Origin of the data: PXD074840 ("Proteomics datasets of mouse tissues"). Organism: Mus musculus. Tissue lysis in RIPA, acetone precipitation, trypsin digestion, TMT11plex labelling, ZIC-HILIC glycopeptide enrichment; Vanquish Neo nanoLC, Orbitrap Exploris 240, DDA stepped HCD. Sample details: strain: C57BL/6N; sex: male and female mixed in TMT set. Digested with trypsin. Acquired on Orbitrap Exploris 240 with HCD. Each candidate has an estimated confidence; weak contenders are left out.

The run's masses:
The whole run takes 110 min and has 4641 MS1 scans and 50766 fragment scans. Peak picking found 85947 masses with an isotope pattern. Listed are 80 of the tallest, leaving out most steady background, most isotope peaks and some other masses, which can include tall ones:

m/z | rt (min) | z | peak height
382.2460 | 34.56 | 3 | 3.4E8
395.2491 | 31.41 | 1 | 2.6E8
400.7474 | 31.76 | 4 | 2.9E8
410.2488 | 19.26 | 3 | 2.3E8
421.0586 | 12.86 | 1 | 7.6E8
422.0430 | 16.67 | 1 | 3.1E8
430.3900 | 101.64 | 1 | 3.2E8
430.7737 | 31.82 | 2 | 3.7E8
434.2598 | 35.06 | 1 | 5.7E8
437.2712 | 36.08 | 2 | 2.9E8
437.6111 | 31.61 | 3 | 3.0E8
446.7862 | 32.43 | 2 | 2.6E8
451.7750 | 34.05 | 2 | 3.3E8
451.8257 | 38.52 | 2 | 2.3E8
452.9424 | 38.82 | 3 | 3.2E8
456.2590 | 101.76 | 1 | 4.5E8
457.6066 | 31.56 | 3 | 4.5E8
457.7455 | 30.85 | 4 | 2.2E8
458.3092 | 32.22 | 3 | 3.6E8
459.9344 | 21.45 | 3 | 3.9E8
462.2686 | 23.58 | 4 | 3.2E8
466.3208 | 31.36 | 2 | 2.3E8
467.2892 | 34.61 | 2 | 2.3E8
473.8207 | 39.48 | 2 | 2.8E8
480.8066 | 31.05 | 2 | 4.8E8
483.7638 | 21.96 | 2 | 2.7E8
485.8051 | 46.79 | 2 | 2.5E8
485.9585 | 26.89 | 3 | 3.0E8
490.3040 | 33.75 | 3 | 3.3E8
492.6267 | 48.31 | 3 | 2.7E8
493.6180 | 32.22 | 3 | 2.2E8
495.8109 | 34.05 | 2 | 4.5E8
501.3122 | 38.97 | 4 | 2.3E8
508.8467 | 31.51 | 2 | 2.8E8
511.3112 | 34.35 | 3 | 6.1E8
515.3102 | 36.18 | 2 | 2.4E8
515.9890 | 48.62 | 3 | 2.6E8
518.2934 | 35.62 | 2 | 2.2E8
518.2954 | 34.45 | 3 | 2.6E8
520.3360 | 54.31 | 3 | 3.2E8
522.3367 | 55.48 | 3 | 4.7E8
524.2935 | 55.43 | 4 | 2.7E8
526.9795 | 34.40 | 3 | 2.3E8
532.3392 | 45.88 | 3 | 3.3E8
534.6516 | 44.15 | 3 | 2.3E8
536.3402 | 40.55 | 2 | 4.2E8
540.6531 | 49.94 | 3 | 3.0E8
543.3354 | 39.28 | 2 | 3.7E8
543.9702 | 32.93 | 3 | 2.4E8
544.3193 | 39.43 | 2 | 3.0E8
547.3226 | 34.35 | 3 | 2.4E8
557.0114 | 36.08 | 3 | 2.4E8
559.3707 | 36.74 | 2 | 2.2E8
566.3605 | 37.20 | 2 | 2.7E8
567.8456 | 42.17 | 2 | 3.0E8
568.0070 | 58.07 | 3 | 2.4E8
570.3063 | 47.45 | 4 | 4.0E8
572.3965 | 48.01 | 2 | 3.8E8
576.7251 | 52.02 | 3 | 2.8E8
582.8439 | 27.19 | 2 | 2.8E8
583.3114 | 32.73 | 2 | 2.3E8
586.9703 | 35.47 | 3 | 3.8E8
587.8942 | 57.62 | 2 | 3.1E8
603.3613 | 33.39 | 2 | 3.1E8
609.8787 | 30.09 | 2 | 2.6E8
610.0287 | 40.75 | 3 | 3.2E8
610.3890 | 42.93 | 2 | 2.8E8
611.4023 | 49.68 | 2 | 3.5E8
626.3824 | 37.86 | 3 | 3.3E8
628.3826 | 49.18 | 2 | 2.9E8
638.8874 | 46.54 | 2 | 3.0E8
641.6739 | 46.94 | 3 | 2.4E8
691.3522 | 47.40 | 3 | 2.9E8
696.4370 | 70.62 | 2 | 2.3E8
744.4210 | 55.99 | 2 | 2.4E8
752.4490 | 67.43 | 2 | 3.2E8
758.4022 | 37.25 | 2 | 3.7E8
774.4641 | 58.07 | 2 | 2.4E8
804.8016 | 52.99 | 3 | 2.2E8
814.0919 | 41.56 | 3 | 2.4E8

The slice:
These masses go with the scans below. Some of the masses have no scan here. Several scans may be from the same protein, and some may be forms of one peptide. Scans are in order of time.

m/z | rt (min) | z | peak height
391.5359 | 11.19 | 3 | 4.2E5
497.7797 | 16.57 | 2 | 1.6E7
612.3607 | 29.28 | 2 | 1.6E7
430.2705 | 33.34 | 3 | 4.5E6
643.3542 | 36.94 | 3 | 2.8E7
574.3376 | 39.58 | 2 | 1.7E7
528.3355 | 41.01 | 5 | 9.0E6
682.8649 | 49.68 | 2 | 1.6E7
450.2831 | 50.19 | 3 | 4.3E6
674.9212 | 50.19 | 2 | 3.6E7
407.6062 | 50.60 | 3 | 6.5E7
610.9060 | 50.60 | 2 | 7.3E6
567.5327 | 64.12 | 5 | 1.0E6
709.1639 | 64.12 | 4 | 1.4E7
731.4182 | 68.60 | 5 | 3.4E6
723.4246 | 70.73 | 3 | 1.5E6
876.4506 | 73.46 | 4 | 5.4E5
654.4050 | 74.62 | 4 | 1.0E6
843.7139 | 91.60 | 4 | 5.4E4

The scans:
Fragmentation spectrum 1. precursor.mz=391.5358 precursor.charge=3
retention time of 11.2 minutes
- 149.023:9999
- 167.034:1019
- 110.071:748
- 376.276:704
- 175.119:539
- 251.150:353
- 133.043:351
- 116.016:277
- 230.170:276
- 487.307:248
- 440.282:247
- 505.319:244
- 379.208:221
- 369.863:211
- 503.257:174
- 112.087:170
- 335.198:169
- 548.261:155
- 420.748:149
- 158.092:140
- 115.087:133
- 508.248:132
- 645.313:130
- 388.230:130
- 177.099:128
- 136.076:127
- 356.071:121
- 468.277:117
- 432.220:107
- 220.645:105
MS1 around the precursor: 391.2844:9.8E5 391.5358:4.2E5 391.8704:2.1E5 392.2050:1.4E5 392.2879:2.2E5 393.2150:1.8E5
Proposed sequence: LHQEC(cam)EK(tmt) [fairly confident]
Source protein: Heat shock protein 105 kDa (Hsph1, Q61699)
Peak assignments: 110.071 imm. H; 376.276 y(1); 251.150 b(2); 133.043 imm. C(cam); 230.170 cleaved tag; 487.307 y(2)-H2O; 505.319 y(2); 379.208 b(3); 508.248 b(4)

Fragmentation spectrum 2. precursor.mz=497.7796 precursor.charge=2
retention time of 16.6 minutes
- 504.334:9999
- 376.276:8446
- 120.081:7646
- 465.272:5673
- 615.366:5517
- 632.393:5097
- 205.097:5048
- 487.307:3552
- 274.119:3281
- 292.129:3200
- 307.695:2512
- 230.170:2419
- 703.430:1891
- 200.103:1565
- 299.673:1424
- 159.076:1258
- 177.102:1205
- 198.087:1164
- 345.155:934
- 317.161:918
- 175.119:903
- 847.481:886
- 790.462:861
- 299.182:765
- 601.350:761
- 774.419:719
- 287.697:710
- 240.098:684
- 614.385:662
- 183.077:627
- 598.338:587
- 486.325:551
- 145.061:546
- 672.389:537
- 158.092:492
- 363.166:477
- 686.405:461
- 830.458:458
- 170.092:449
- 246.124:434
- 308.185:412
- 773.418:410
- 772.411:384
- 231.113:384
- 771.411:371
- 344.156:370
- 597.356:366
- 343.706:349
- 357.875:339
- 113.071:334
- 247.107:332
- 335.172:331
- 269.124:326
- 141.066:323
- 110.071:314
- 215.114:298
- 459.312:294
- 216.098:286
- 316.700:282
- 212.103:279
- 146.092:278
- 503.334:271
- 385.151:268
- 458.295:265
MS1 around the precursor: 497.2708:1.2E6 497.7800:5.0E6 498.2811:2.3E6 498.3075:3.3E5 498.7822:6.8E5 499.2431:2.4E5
Proposed sequence: FGSAQQK(tmt) [confident]
Source protein: Short-chain specific acyl-CoA dehydrogenase, mitochondrial (Acads, Q07417)
Peak assignments: 504.334 y(2); 376.276 y(1); 120.081 imm. F; 615.366 y(3)-NH3; 632.393 y(3); 205.097 b(2); 487.307 y(2)-NH3; 274.119 b(3)-H2O; 292.129 b(3); 230.170 cleaved tag; 703.430 y(4); 200.103 internal AQ; 159.076 internal SA; 177.102 a(2); 198.087 internal GSA-H2O; 345.155 b(4)-H2O; 847.481 y(6); 790.462 y(5); 614.385 y(3)-H2O; 486.325 y(2)-H2O; 145.061 internal GS; 363.166 b(4); 686.405 y(4)-NH3; 830.458 y(6)-NH3; 344.156 internal GSAQ; 343.706 y(4)-NH3^2; 335.172 a(4); 141.066 internal SA-H2O; 216.098 internal GSA

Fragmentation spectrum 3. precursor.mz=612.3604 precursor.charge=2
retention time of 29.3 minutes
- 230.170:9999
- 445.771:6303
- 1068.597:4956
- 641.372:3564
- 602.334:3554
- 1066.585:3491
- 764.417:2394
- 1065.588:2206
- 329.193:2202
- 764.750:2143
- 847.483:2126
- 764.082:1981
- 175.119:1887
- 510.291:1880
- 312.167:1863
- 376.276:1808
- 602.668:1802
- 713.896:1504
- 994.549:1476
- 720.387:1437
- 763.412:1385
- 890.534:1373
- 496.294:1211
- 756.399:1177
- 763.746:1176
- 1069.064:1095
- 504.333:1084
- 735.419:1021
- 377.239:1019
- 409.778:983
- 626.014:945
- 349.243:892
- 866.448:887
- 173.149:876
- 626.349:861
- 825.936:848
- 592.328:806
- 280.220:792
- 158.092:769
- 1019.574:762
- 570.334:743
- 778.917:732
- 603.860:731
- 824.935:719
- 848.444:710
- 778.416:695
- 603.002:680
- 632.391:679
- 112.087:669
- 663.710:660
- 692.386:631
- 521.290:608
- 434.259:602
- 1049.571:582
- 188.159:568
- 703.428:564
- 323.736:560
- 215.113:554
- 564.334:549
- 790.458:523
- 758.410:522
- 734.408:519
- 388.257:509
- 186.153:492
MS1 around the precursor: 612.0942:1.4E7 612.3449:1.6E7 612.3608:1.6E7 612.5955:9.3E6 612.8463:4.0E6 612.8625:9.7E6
Against scan 2, the neutral mass is about 229.16 Da heavier. Shared peaks include that scan's y(1), y(2), y(3), y(4), y(5) and y(6). Shifted by that mass: that scan's b(2) to 434.259, b(3) to 521.290, b(4) to 592.328.
Proposed sequence: (tmt)-FGSAQQK(tmt) [fairly confident]
Source protein: Short-chain specific acyl-CoA dehydrogenase, mitochondrial (Acads, Q07417)
Peak assignments: 230.170 cleaved tag; 847.483 y(6); 376.276 y(1); 720.387 b(5); 504.333 y(2); 377.239 b(1); 349.243 a(1); 592.328 b(4); 848.444 b(6); 632.391 y(3); 521.290 b(3); 434.259 b(2); 703.428 y(4); 564.334 a(4); 790.458 y(5)
Probable co-eluting peptide: (tmt)-K(tmt)STDEPSEK(tmt)DALQPGR/4 at m/z 612.09, with 175.119 y(1); 329.193 y(3); 570.334 y(5); 641.372 y(6); 756.399 y(7); 890.534 b(4); 1019.574 b(5)

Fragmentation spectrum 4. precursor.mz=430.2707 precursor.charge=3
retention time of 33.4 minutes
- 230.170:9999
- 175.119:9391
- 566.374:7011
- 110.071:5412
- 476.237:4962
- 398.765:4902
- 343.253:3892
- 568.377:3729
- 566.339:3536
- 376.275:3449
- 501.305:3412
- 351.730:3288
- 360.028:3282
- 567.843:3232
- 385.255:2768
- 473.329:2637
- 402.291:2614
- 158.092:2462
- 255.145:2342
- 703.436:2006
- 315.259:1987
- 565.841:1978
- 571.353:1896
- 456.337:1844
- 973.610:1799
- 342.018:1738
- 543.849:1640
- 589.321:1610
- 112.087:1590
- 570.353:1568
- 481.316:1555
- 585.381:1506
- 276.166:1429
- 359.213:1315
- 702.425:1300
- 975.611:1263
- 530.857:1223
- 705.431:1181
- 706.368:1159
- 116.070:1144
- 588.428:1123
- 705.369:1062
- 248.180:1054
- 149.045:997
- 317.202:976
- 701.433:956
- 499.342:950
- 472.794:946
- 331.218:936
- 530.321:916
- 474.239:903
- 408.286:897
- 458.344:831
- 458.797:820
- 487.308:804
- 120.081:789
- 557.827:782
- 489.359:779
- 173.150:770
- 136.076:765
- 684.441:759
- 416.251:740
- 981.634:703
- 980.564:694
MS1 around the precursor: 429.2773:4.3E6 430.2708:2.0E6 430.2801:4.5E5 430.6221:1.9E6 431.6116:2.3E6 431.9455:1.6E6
Proposed sequence: (tmt)-EDK(tmt)LGIR [confident]
Source protein: Short-chain specific acyl-CoA dehydrogenase, mitochondrial (Acads, Q07417) (or a close relative)
Peak assignments: 230.170 cleaved tag; 175.119 y(1); 501.305 b(5)^2; 158.092 y(1)-NH3; 112.087 imm. R-NH3; 359.213 b(1); 472.794 b(4)^2; 331.218 a(1); 474.239 b(2); 408.286 y(5)^2; 416.251 b(3)^2

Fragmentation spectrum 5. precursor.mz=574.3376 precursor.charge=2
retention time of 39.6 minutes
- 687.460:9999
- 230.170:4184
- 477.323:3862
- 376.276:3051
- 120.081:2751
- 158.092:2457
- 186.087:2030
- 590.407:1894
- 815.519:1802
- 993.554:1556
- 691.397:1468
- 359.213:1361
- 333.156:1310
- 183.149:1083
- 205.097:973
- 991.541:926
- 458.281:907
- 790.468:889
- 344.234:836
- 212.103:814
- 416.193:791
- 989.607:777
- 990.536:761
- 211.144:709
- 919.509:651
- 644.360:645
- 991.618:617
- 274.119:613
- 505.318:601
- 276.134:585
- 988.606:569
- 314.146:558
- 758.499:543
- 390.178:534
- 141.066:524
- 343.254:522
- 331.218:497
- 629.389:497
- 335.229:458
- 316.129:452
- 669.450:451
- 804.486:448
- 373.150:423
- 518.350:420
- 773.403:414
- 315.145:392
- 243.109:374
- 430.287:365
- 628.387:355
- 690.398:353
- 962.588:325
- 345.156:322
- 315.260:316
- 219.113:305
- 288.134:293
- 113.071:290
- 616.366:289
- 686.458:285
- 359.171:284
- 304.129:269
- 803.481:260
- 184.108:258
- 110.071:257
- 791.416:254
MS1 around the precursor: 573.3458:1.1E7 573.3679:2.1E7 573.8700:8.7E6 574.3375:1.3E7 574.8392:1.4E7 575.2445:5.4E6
Proposed sequence: NAFGAPLTK(tmt) [confident]
Source protein: Short-chain specific acyl-CoA dehydrogenase, mitochondrial (Acads, Q07417)
Peak assignments: 687.460 y(4); 230.170 cleaved tag; 477.323 y(2); 376.276 y(1); 120.081 imm. F; 158.092 a(2); 186.087 b(2); 590.407 y(3); 815.519 y(6); 333.156 b(3); 183.149 internal PL-CO; 205.097 internal FG; 344.234 y(4)^2; 211.144 internal PL; 276.134 internal AFG; 758.499 y(5); 390.178 b(4); 335.229 y(4)-H2O^2; 316.129 b(3)-NH3; 669.450 y(4)-H2O; 373.150 b(4)-NH3; 315.145 b(3)-H2O; 962.588 y(7); 219.113 internal AF

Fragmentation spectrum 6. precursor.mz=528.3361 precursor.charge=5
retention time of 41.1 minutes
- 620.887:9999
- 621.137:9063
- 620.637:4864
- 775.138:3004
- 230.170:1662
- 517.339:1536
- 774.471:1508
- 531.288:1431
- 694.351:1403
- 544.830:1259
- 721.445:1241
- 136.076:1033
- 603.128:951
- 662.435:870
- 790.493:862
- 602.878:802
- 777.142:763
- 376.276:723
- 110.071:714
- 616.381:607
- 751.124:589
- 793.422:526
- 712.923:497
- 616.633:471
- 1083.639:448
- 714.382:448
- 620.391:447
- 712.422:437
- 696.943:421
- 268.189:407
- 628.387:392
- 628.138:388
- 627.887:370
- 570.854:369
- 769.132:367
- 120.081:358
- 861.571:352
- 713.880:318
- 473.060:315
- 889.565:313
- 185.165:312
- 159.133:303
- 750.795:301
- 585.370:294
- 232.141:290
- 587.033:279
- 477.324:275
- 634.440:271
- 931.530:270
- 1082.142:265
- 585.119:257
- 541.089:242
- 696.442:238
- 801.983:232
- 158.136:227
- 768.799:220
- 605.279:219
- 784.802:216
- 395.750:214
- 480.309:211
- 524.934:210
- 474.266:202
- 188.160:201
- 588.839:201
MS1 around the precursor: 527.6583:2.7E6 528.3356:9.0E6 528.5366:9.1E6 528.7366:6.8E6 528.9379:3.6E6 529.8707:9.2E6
Proposed sequence: (tmt)-AAMLK(tmt)DNK(tmt)K(tmt)PFTK(tmt) [fairly confident]
Source protein: Short-chain specific acyl-CoA dehydrogenase, mitochondrial (Acads, Q07417)
Peak assignments: 230.170 cleaved tag; 517.339 y(7)^3; 544.830 b(6)^2; 721.445 y(4); 376.276 y(1); 120.081 imm. F; 477.324 y(2); 524.934 precursor-NH3^5

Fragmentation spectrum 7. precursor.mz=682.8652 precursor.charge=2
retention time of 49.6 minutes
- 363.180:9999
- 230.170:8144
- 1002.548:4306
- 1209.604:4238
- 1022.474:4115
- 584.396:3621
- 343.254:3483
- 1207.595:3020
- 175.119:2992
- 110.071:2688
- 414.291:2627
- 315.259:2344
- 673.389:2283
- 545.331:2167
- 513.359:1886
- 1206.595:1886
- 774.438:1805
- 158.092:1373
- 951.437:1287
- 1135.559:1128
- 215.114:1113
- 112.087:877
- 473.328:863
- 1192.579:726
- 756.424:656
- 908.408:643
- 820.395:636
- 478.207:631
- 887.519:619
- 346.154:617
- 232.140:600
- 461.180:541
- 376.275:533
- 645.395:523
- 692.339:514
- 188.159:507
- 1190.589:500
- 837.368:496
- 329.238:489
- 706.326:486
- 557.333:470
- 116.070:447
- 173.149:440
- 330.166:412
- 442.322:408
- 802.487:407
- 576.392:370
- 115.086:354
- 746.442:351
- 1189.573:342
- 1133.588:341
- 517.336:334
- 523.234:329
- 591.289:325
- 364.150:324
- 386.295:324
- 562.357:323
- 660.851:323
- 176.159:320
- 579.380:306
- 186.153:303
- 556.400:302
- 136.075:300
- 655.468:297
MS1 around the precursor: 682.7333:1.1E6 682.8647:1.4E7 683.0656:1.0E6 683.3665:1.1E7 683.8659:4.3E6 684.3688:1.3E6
Proposed sequence: (tmt)-IAMQTLDMGR [confident]
Source protein: Short-chain specific acyl-CoA dehydrogenase, mitochondrial (Acads, Q07417)
Peak assignments: 363.180 y(3); 230.170 cleaved tag; 1002.548 b(7); 1022.474 y(9); 343.254 b(1); 175.119 y(1); 414.291 b(2); 315.259 a(1); 673.389 b(4); 545.331 b(3); 774.438 b(5); 158.092 y(1)-NH3; 951.437 y(8); 215.114 y(2)-NH3; 112.087 imm. R-NH3; 756.424 b(5)-H2O; 820.395 y(7); 478.207 y(4); 887.519 b(6); 346.154 y(3)-NH3; 232.140 y(2); 461.180 y(4)-NH3; 645.395 a(4); 692.339 y(6); 330.166 internal TLD; 746.442 a(5); 1133.588 b(8); 517.336 a(3); 591.289 y(5); 386.295 a(2)

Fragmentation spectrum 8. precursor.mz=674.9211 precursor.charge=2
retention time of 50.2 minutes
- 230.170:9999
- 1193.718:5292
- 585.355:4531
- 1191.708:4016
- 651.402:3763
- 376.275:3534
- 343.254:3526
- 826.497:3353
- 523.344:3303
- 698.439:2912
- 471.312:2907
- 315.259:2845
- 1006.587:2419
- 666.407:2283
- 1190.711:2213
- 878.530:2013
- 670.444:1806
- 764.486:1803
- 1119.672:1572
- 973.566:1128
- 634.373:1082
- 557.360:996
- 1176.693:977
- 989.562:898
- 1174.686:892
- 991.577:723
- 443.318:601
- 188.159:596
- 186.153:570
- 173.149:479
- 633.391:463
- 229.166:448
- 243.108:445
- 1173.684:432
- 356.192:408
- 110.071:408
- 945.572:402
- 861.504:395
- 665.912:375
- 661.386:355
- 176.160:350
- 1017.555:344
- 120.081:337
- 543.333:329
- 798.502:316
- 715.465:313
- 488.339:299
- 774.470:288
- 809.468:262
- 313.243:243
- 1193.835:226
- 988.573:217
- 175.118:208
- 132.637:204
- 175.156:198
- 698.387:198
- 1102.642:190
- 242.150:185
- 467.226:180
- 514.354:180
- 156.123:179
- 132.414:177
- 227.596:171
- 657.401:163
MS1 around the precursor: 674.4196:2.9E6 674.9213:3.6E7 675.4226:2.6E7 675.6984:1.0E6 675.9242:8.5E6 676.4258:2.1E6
Proposed sequence: (tmt)-LQNIQFK(tmt) [confident]
Source protein: Short-chain specific acyl-CoA dehydrogenase, mitochondrial (Acads, Q07417)
Peak assignments: 230.170 cleaved tag; 585.355 b(3); 651.402 y(3); 376.275 y(1); 343.254 b(1); 826.497 b(5); 523.344 y(2); 698.439 b(4); 471.312 b(2); 315.259 a(1); 1006.587 y(6); 666.407 precursor-NH3^2; 878.530 y(5); 670.444 a(4); 764.486 y(4); 973.566 b(6); 634.373 y(3)-NH3; 557.360 a(3); 989.562 y(6)-NH3; 443.318 a(2); 633.391 y(3)-H2O; 243.108 internal QN; 356.192 internal QNI; 945.572 a(6); 861.504 y(5)-NH3; 665.912 precursor-H2O^2; 120.081 imm. F; 798.502 a(5); 809.468 b(5)-NH3; 242.150 internal IQ

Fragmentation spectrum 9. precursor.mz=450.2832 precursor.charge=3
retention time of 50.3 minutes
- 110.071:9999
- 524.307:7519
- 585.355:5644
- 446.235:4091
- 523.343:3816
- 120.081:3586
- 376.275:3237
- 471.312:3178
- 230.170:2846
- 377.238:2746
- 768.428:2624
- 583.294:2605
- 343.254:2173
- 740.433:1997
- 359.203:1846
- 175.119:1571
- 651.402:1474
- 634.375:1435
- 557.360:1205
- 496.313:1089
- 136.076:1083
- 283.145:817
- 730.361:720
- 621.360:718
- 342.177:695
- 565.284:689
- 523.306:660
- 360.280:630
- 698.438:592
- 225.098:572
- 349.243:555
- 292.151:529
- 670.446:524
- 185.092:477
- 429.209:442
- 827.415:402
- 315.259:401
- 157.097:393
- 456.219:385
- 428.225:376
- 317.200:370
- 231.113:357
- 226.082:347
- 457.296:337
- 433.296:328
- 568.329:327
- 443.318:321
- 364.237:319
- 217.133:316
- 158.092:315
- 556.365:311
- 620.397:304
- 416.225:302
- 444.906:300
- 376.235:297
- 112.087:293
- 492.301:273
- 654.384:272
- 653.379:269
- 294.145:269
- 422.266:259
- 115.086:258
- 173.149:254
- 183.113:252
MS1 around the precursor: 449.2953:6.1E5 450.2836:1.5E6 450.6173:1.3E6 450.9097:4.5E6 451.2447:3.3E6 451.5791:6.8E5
The same neutral mass as scan 8, at another charge and at about the same time. Recurring here: scan 8's b(1), b(2), b(3), b(4), y(1), y(2) and y(3).
Proposed sequence: (tmt)-LQNIQFK(tmt) [confident]
Source protein: Short-chain specific acyl-CoA dehydrogenase, mitochondrial (Acads, Q07417)
Peak assignments: 585.355 b(3); 523.343 y(2); 120.081 imm. F; 376.275 y(1); 471.312 b(2); 230.170 cleaved tag; 343.254 b(1); 651.402 y(3); 634.375 y(3)-NH3; 557.360 a(3); 698.438 b(4); 670.446 a(4); 315.259 a(1); 568.329 b(3)-NH3; 443.318 a(2)

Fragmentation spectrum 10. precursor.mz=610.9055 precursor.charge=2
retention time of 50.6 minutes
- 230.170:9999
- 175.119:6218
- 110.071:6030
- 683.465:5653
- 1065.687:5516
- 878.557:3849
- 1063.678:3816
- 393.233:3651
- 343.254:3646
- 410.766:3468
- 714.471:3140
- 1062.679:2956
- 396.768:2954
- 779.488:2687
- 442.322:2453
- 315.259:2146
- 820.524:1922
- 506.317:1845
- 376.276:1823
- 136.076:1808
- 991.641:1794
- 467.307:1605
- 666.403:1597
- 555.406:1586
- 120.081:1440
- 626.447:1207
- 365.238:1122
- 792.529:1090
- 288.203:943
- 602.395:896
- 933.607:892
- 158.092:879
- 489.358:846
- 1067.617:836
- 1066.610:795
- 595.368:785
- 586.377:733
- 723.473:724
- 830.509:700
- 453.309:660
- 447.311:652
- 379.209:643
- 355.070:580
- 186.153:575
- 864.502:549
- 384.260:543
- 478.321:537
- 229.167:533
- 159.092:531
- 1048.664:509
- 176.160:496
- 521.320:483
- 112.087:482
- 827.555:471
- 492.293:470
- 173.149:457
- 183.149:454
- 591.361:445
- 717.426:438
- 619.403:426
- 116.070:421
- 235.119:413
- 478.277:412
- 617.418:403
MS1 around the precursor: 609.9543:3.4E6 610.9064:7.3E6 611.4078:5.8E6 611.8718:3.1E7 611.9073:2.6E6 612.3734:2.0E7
Proposed sequence: (tmt)-LVIAGHLLR [confident]
Source protein: Short-chain specific acyl-CoA dehydrogenase, mitochondrial (Acads, Q07417)
Peak assignments: 230.170 cleaved tag; 175.119 y(1); 110.071 imm. H; 683.465 b(5); 878.557 y(8); 343.254 b(1); 410.766 b(6)^2; 779.488 y(7); 442.322 b(2); 315.259 a(1); 820.524 b(6); 467.307 b(7)^2; 666.403 y(6); 555.406 b(3); 626.447 b(4); 792.529 a(6); 288.203 y(2); 602.395 precursor-NH3^2; 933.607 b(7); 158.092 y(1)-NH3; 595.368 y(5); 379.209 internal IAGH; 384.260 y(3)-NH3; 521.320 y(4)-NH3; 112.087 imm. R-NH3

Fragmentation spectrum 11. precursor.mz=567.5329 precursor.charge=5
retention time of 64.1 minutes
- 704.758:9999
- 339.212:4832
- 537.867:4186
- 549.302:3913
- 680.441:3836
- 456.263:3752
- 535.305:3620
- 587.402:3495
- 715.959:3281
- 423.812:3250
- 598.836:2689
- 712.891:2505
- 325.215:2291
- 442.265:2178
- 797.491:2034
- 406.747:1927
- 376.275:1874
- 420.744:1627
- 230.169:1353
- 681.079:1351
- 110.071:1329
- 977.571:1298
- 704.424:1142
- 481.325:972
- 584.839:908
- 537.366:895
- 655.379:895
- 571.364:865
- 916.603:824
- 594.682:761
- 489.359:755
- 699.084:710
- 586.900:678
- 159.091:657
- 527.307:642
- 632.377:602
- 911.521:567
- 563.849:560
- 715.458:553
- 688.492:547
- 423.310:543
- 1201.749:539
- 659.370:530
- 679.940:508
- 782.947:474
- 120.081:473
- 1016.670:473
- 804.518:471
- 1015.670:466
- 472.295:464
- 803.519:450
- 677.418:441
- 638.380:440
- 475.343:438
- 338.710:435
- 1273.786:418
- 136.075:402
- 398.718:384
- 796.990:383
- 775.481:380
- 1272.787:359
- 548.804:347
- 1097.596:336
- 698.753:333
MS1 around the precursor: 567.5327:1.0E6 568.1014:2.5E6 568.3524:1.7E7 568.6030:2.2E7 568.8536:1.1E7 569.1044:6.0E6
Proposed sequence: (tmt)-ELVPIAAQLDREHLFPTAQVK(tmt) [fairly confident]
Source protein: Short-chain specific acyl-CoA dehydrogenase, mitochondrial (Acads, Q07417)
Peak assignments: 376.275 y(1); 230.169 cleaved tag; 110.071 imm. H; 571.364 b(3); 782.947 b(12)^2; 120.081 imm. F; 472.295 b(2); 475.343 y(2); 775.481 y(5)

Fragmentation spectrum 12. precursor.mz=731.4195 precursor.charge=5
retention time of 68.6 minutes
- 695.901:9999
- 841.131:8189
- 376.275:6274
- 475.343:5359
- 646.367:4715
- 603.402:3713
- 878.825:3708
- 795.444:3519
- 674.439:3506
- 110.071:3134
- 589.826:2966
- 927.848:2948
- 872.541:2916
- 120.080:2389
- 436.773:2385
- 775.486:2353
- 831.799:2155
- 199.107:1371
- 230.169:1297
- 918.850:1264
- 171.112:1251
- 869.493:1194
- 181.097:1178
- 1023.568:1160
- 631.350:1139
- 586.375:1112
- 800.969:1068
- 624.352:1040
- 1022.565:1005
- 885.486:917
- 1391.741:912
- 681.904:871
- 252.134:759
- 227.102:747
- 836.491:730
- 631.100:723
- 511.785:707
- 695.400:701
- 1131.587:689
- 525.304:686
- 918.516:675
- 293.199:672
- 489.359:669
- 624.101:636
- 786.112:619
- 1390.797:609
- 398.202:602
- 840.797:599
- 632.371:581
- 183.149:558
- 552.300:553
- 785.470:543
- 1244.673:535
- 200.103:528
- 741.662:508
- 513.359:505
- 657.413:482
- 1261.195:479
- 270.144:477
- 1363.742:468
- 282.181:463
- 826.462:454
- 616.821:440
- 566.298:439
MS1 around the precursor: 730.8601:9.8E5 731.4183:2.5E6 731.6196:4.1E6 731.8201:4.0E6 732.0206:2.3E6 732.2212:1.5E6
Relative to scan 11, this peptide measures about 819.43 Da heavier. The peaks in common include scan 11's y(1), y(2) and y(5). Moved by the same mass: scan 11's b(3) to 1390.797 (b(8) here).
Proposed sequence: (tmt)-DFAEK(tmt)ELVPIAAQLDREHLFPTAQVK(tmt) [confident]
Source protein: Short-chain specific acyl-CoA dehydrogenase, mitochondrial (Acads, Q07417)
Peak assignments: 695.901 b(8)^2; 841.131 b(18)^3; 376.275 y(1); 475.343 y(2); 646.367 b(7)^2; 603.402 y(3); 878.825 b(19)^3; 795.444 b(17)^3; 674.439 y(4); 110.071 imm. H; 589.826 b(6)^2; 927.848 b(20)^3; 872.541 y(6); 120.080 imm. F; 436.773 y(6)^2; 775.486 y(5); 199.107 internal PT; 230.169 cleaved tag; 171.112 internal PT-CO; 181.097 internal PT-H2O; 586.375 y(3)-NH3; 800.969 b(10)^2; 252.134 internal PTA-H2O; 836.491 b(11)^2; 525.304 b(5)^2; 1390.797 b(8); 398.202 internal PTAQ; 200.103 internal AQ; 657.413 y(4)-NH3; 1261.195 b(18)^2; 270.144 internal PTA; 282.181 internal PIA; 826.462 y(12)-H2O^2

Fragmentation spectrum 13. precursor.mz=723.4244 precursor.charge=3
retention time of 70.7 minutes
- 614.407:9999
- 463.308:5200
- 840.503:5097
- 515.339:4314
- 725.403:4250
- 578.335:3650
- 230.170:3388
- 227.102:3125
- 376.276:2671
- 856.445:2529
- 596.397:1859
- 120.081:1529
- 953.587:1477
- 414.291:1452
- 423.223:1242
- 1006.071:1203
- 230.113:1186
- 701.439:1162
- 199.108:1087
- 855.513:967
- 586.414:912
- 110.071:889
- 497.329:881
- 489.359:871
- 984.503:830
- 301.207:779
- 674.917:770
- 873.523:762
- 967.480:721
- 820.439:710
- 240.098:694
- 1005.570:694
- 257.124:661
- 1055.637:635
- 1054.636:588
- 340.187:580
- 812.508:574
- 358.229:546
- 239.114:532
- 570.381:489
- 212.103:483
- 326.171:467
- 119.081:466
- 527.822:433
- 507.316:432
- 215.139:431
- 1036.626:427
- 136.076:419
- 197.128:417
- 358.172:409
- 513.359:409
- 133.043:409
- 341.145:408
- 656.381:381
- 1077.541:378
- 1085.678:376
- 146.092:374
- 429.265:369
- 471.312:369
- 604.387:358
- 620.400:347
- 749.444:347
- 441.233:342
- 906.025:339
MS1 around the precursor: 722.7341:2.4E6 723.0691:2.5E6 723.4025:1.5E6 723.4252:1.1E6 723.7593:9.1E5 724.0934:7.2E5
Proposed sequence: (tmt)-QAYIDK(tmt)LEELMK(tmt) [fairly confident]
Source protein: Heat shock protein 105 kDa (Hsph1, Q61699)
Peak assignments: 230.170 cleaved tag; 376.276 y(1); 674.917 y(7)^2; 820.439 b(5); 358.229 b(1); 507.316 y(2); 136.076 imm. Y; 429.265 b(2); 620.400 y(3); 749.444 y(4); 906.025 y(11)^2
Probable co-eluting peptide: (tmt)-ALTVPELTQQMFDSK(tmt)/3 at m/z 722.73, with 414.291 b(2); 463.308 y(2); 515.339 b(3); 578.335 y(3); 614.407 b(4); 725.403 y(4); 840.503 b(6); 856.445 y(5); 953.587 b(7); 984.503 y(6); 1054.636 b(8)

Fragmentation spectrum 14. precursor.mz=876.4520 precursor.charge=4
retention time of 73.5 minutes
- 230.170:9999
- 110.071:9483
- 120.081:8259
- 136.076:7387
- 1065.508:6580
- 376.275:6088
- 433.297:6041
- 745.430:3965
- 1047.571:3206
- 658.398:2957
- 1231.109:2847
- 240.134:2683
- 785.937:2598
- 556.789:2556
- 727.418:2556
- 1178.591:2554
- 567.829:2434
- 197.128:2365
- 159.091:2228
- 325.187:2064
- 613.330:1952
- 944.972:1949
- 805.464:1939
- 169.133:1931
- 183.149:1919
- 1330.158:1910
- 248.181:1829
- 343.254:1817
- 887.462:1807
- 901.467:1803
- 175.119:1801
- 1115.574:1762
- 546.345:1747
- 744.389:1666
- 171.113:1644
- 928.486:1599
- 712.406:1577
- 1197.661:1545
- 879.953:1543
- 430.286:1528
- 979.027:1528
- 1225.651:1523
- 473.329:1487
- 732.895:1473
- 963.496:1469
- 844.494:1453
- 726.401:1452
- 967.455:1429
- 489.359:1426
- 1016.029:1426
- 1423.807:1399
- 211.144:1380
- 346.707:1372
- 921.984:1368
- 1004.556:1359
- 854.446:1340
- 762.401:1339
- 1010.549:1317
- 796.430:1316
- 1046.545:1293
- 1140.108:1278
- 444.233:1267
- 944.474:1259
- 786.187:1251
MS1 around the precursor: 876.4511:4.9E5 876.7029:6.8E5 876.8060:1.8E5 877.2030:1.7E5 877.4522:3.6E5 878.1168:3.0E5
Proposed sequence: (tmt)-LMSSNSTDLPLNIEC(cam)FMNDK(tmt)DVSGK(tmt) [fairly confident]
Source protein: Heat shock protein 105 kDa (Hsph1, Q61699)
Peak assignments: 230.170 cleaved tag; 120.081 imm. F; 1065.508 b(8); 376.275 y(1); 433.297 y(2); 1178.591 b(9); 325.187 internal PLN; 944.972 y(12)^2 M+1; 343.254 b(1); 546.345 y(6)^2; 744.389 b(5)-H2O; 879.953 y(11)^2; 726.401 y(9)^2; 762.401 b(5); 944.474 y(12)^2

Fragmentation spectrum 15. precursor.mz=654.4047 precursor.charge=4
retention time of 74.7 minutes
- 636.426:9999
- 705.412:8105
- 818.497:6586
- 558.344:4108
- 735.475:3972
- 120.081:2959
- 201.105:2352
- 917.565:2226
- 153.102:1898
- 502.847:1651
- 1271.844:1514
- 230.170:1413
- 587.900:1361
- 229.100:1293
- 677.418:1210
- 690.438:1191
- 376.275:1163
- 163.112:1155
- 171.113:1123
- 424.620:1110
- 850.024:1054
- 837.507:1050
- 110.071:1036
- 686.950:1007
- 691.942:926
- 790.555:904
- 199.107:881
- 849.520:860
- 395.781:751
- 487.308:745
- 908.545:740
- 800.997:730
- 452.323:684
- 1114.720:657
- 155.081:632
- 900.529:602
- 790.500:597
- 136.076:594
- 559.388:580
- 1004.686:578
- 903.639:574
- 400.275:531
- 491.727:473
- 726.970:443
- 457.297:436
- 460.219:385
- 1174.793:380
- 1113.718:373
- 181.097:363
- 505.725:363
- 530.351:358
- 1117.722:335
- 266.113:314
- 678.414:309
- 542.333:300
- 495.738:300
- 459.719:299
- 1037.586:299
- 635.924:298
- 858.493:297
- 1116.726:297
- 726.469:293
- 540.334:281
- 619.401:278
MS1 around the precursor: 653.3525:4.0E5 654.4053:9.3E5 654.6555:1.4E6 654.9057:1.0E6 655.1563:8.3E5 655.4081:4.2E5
Proposed sequence: (tmt)-GISAFLVPMPTPGLTLGK(tmt)K(tmt) [confident]
Source protein: Short-chain specific acyl-CoA dehydrogenase, mitochondrial (Acads, Q07417)
Peak assignments: 636.426 y(8)^2; 705.412 b(5); 818.497 b(6); 558.344 b(4); 735.475 y(10)^2; 120.081 imm. F; 201.105 internal PM-CO; 917.565 b(7); 502.847 y(5)^2; 1271.844 y(8); 230.170 cleaved tag; 587.900 y(7)^2; 229.100 internal PM; 677.418 a(5); 376.275 y(1); 171.113 internal GL; 424.620 y(8)^3; 850.024 y(12)^2 M+1; 686.950 y(9)^2; 790.555 y(3); 199.107 internal PT; 849.520 y(12)^2; 395.781 y(3)^2; 487.308 b(3); 800.997 y(11)^2; 452.323 y(4)^2; 155.081 internal PG; 790.500 a(6); 559.388 y(6)^2; 1004.686 y(5); 903.639 y(4); 400.275 b(2); 726.970 y(10)-H2O^2 M+1; 1174.793 y(7); 181.097 internal PT-H2O; 530.351 a(4); 726.469 y(10)-H2O^2; 540.334 b(4)-H2O

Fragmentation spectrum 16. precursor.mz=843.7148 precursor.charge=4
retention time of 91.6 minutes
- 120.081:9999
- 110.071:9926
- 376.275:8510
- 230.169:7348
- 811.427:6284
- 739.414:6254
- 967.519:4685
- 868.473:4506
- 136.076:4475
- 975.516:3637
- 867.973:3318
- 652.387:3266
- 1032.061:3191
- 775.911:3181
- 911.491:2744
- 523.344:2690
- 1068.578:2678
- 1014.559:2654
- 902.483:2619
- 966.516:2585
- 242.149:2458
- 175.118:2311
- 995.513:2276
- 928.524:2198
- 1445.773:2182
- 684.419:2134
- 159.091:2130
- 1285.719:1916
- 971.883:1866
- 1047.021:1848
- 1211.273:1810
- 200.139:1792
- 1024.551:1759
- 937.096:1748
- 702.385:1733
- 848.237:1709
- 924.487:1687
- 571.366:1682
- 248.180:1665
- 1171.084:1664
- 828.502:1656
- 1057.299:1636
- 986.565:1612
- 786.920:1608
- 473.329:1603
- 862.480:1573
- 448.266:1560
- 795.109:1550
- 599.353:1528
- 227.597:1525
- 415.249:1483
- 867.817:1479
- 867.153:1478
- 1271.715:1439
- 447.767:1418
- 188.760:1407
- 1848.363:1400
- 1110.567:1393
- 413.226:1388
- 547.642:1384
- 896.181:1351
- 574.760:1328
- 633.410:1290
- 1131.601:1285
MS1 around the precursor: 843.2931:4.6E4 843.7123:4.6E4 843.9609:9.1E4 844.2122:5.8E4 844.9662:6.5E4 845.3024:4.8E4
Proposed sequence: (tmt)-NAPPSFAVAVTHEAISQLLQTDLSEFK(tmt) [confident]
Source protein: Protein phosphatase 1F (Ppm1f, Q8CGA0)
Peak assignments: 120.081 imm. F; 110.071 imm. H; 376.275 y(1); 230.169 cleaved tag; 811.427 b(14)^2; 739.414 y(4); 967.519 y(6); 868.473 b(15)^2 M+1; 975.516 b(17)^2; 867.973 b(15)^2; 652.387 y(3); 1032.061 b(18)^2; 775.911 b(13)^2; 911.491 b(16)^2; 523.344 y(2); 1068.578 y(7); 902.483 b(16)-H2O^2; 966.516 b(17)-H2O^2; 242.149 internal QL; 702.385 b(12)-H2O^2; 415.249 b(2)

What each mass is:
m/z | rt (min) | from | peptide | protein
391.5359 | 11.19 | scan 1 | LHQEC(cam)EK(tmt) | Hsph1
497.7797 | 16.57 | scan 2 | FGSAQQK(tmt) | Acads
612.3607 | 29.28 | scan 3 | (tmt)-FGSAQQK(tmt) | Acads
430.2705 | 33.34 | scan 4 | (tmt)-EDK(tmt)LGIR | Acads (or a close relative)
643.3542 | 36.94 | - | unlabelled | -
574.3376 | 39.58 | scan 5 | NAFGAPLTK(tmt) | Acads
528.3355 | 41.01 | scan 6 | (tmt)-AAMLK(tmt)DNK(tmt)K(tmt)PFTK(tmt) | Acads
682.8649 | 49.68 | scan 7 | (tmt)-IAMQTLDMGR | Acads
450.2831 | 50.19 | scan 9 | (tmt)-LQNIQFK(tmt) | Acads
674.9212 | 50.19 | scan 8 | (tmt)-LQNIQFK(tmt) | Acads
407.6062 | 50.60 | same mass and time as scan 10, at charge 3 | (tmt)-LVIAGHLLR | Acads
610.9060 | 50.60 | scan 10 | (tmt)-LVIAGHLLR | Acads
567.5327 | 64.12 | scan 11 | (tmt)-ELVPIAAQLDREHLFPTAQVK(tmt) | Acads
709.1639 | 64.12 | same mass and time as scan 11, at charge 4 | (tmt)-ELVPIAAQLDREHLFPTAQVK(tmt) | Acads
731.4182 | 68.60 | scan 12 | (tmt)-DFAEK(tmt)ELVPIAAQLDREHLFPTAQVK(tmt) | Acads
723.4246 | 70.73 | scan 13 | (tmt)-QAYIDK(tmt)LEELMK(tmt) | Hsph1
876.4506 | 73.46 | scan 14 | (tmt)-LMSSNSTDLPLNIEC(cam)FMNDK(tmt)DVSGK(tmt) | Hsph1
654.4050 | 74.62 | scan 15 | (tmt)-GISAFLVPMPTPGLTLGK(tmt)K(tmt) | Acads
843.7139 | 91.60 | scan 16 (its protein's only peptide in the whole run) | (tmt)-NAPPSFAVAVTHEAISQLLQTDLSEFK(tmt) | Ppm1f (rests on one peptide)

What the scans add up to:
- Scans 1, 13 and 14: 3 peptides of Heat shock protein 105 kDa (Hsph1, Q61699). These scans cover residues 266-272, 276-300 and 687-698 of its 858 residues.
- Scans 2, 3, 4, 5, 6, 7, 8, 9, 10, 11, 12 and 15: 10 peptides of Short-chain specific acyl-CoA dehydrogenase, mitochondrial (Acads, Q07417). These scans cover residues 47-72, 130-136, 209-234, 263-272, 298-313, 331-343 and 400-408 of its 412 residues. 1 of the peptides could also come from a close relative.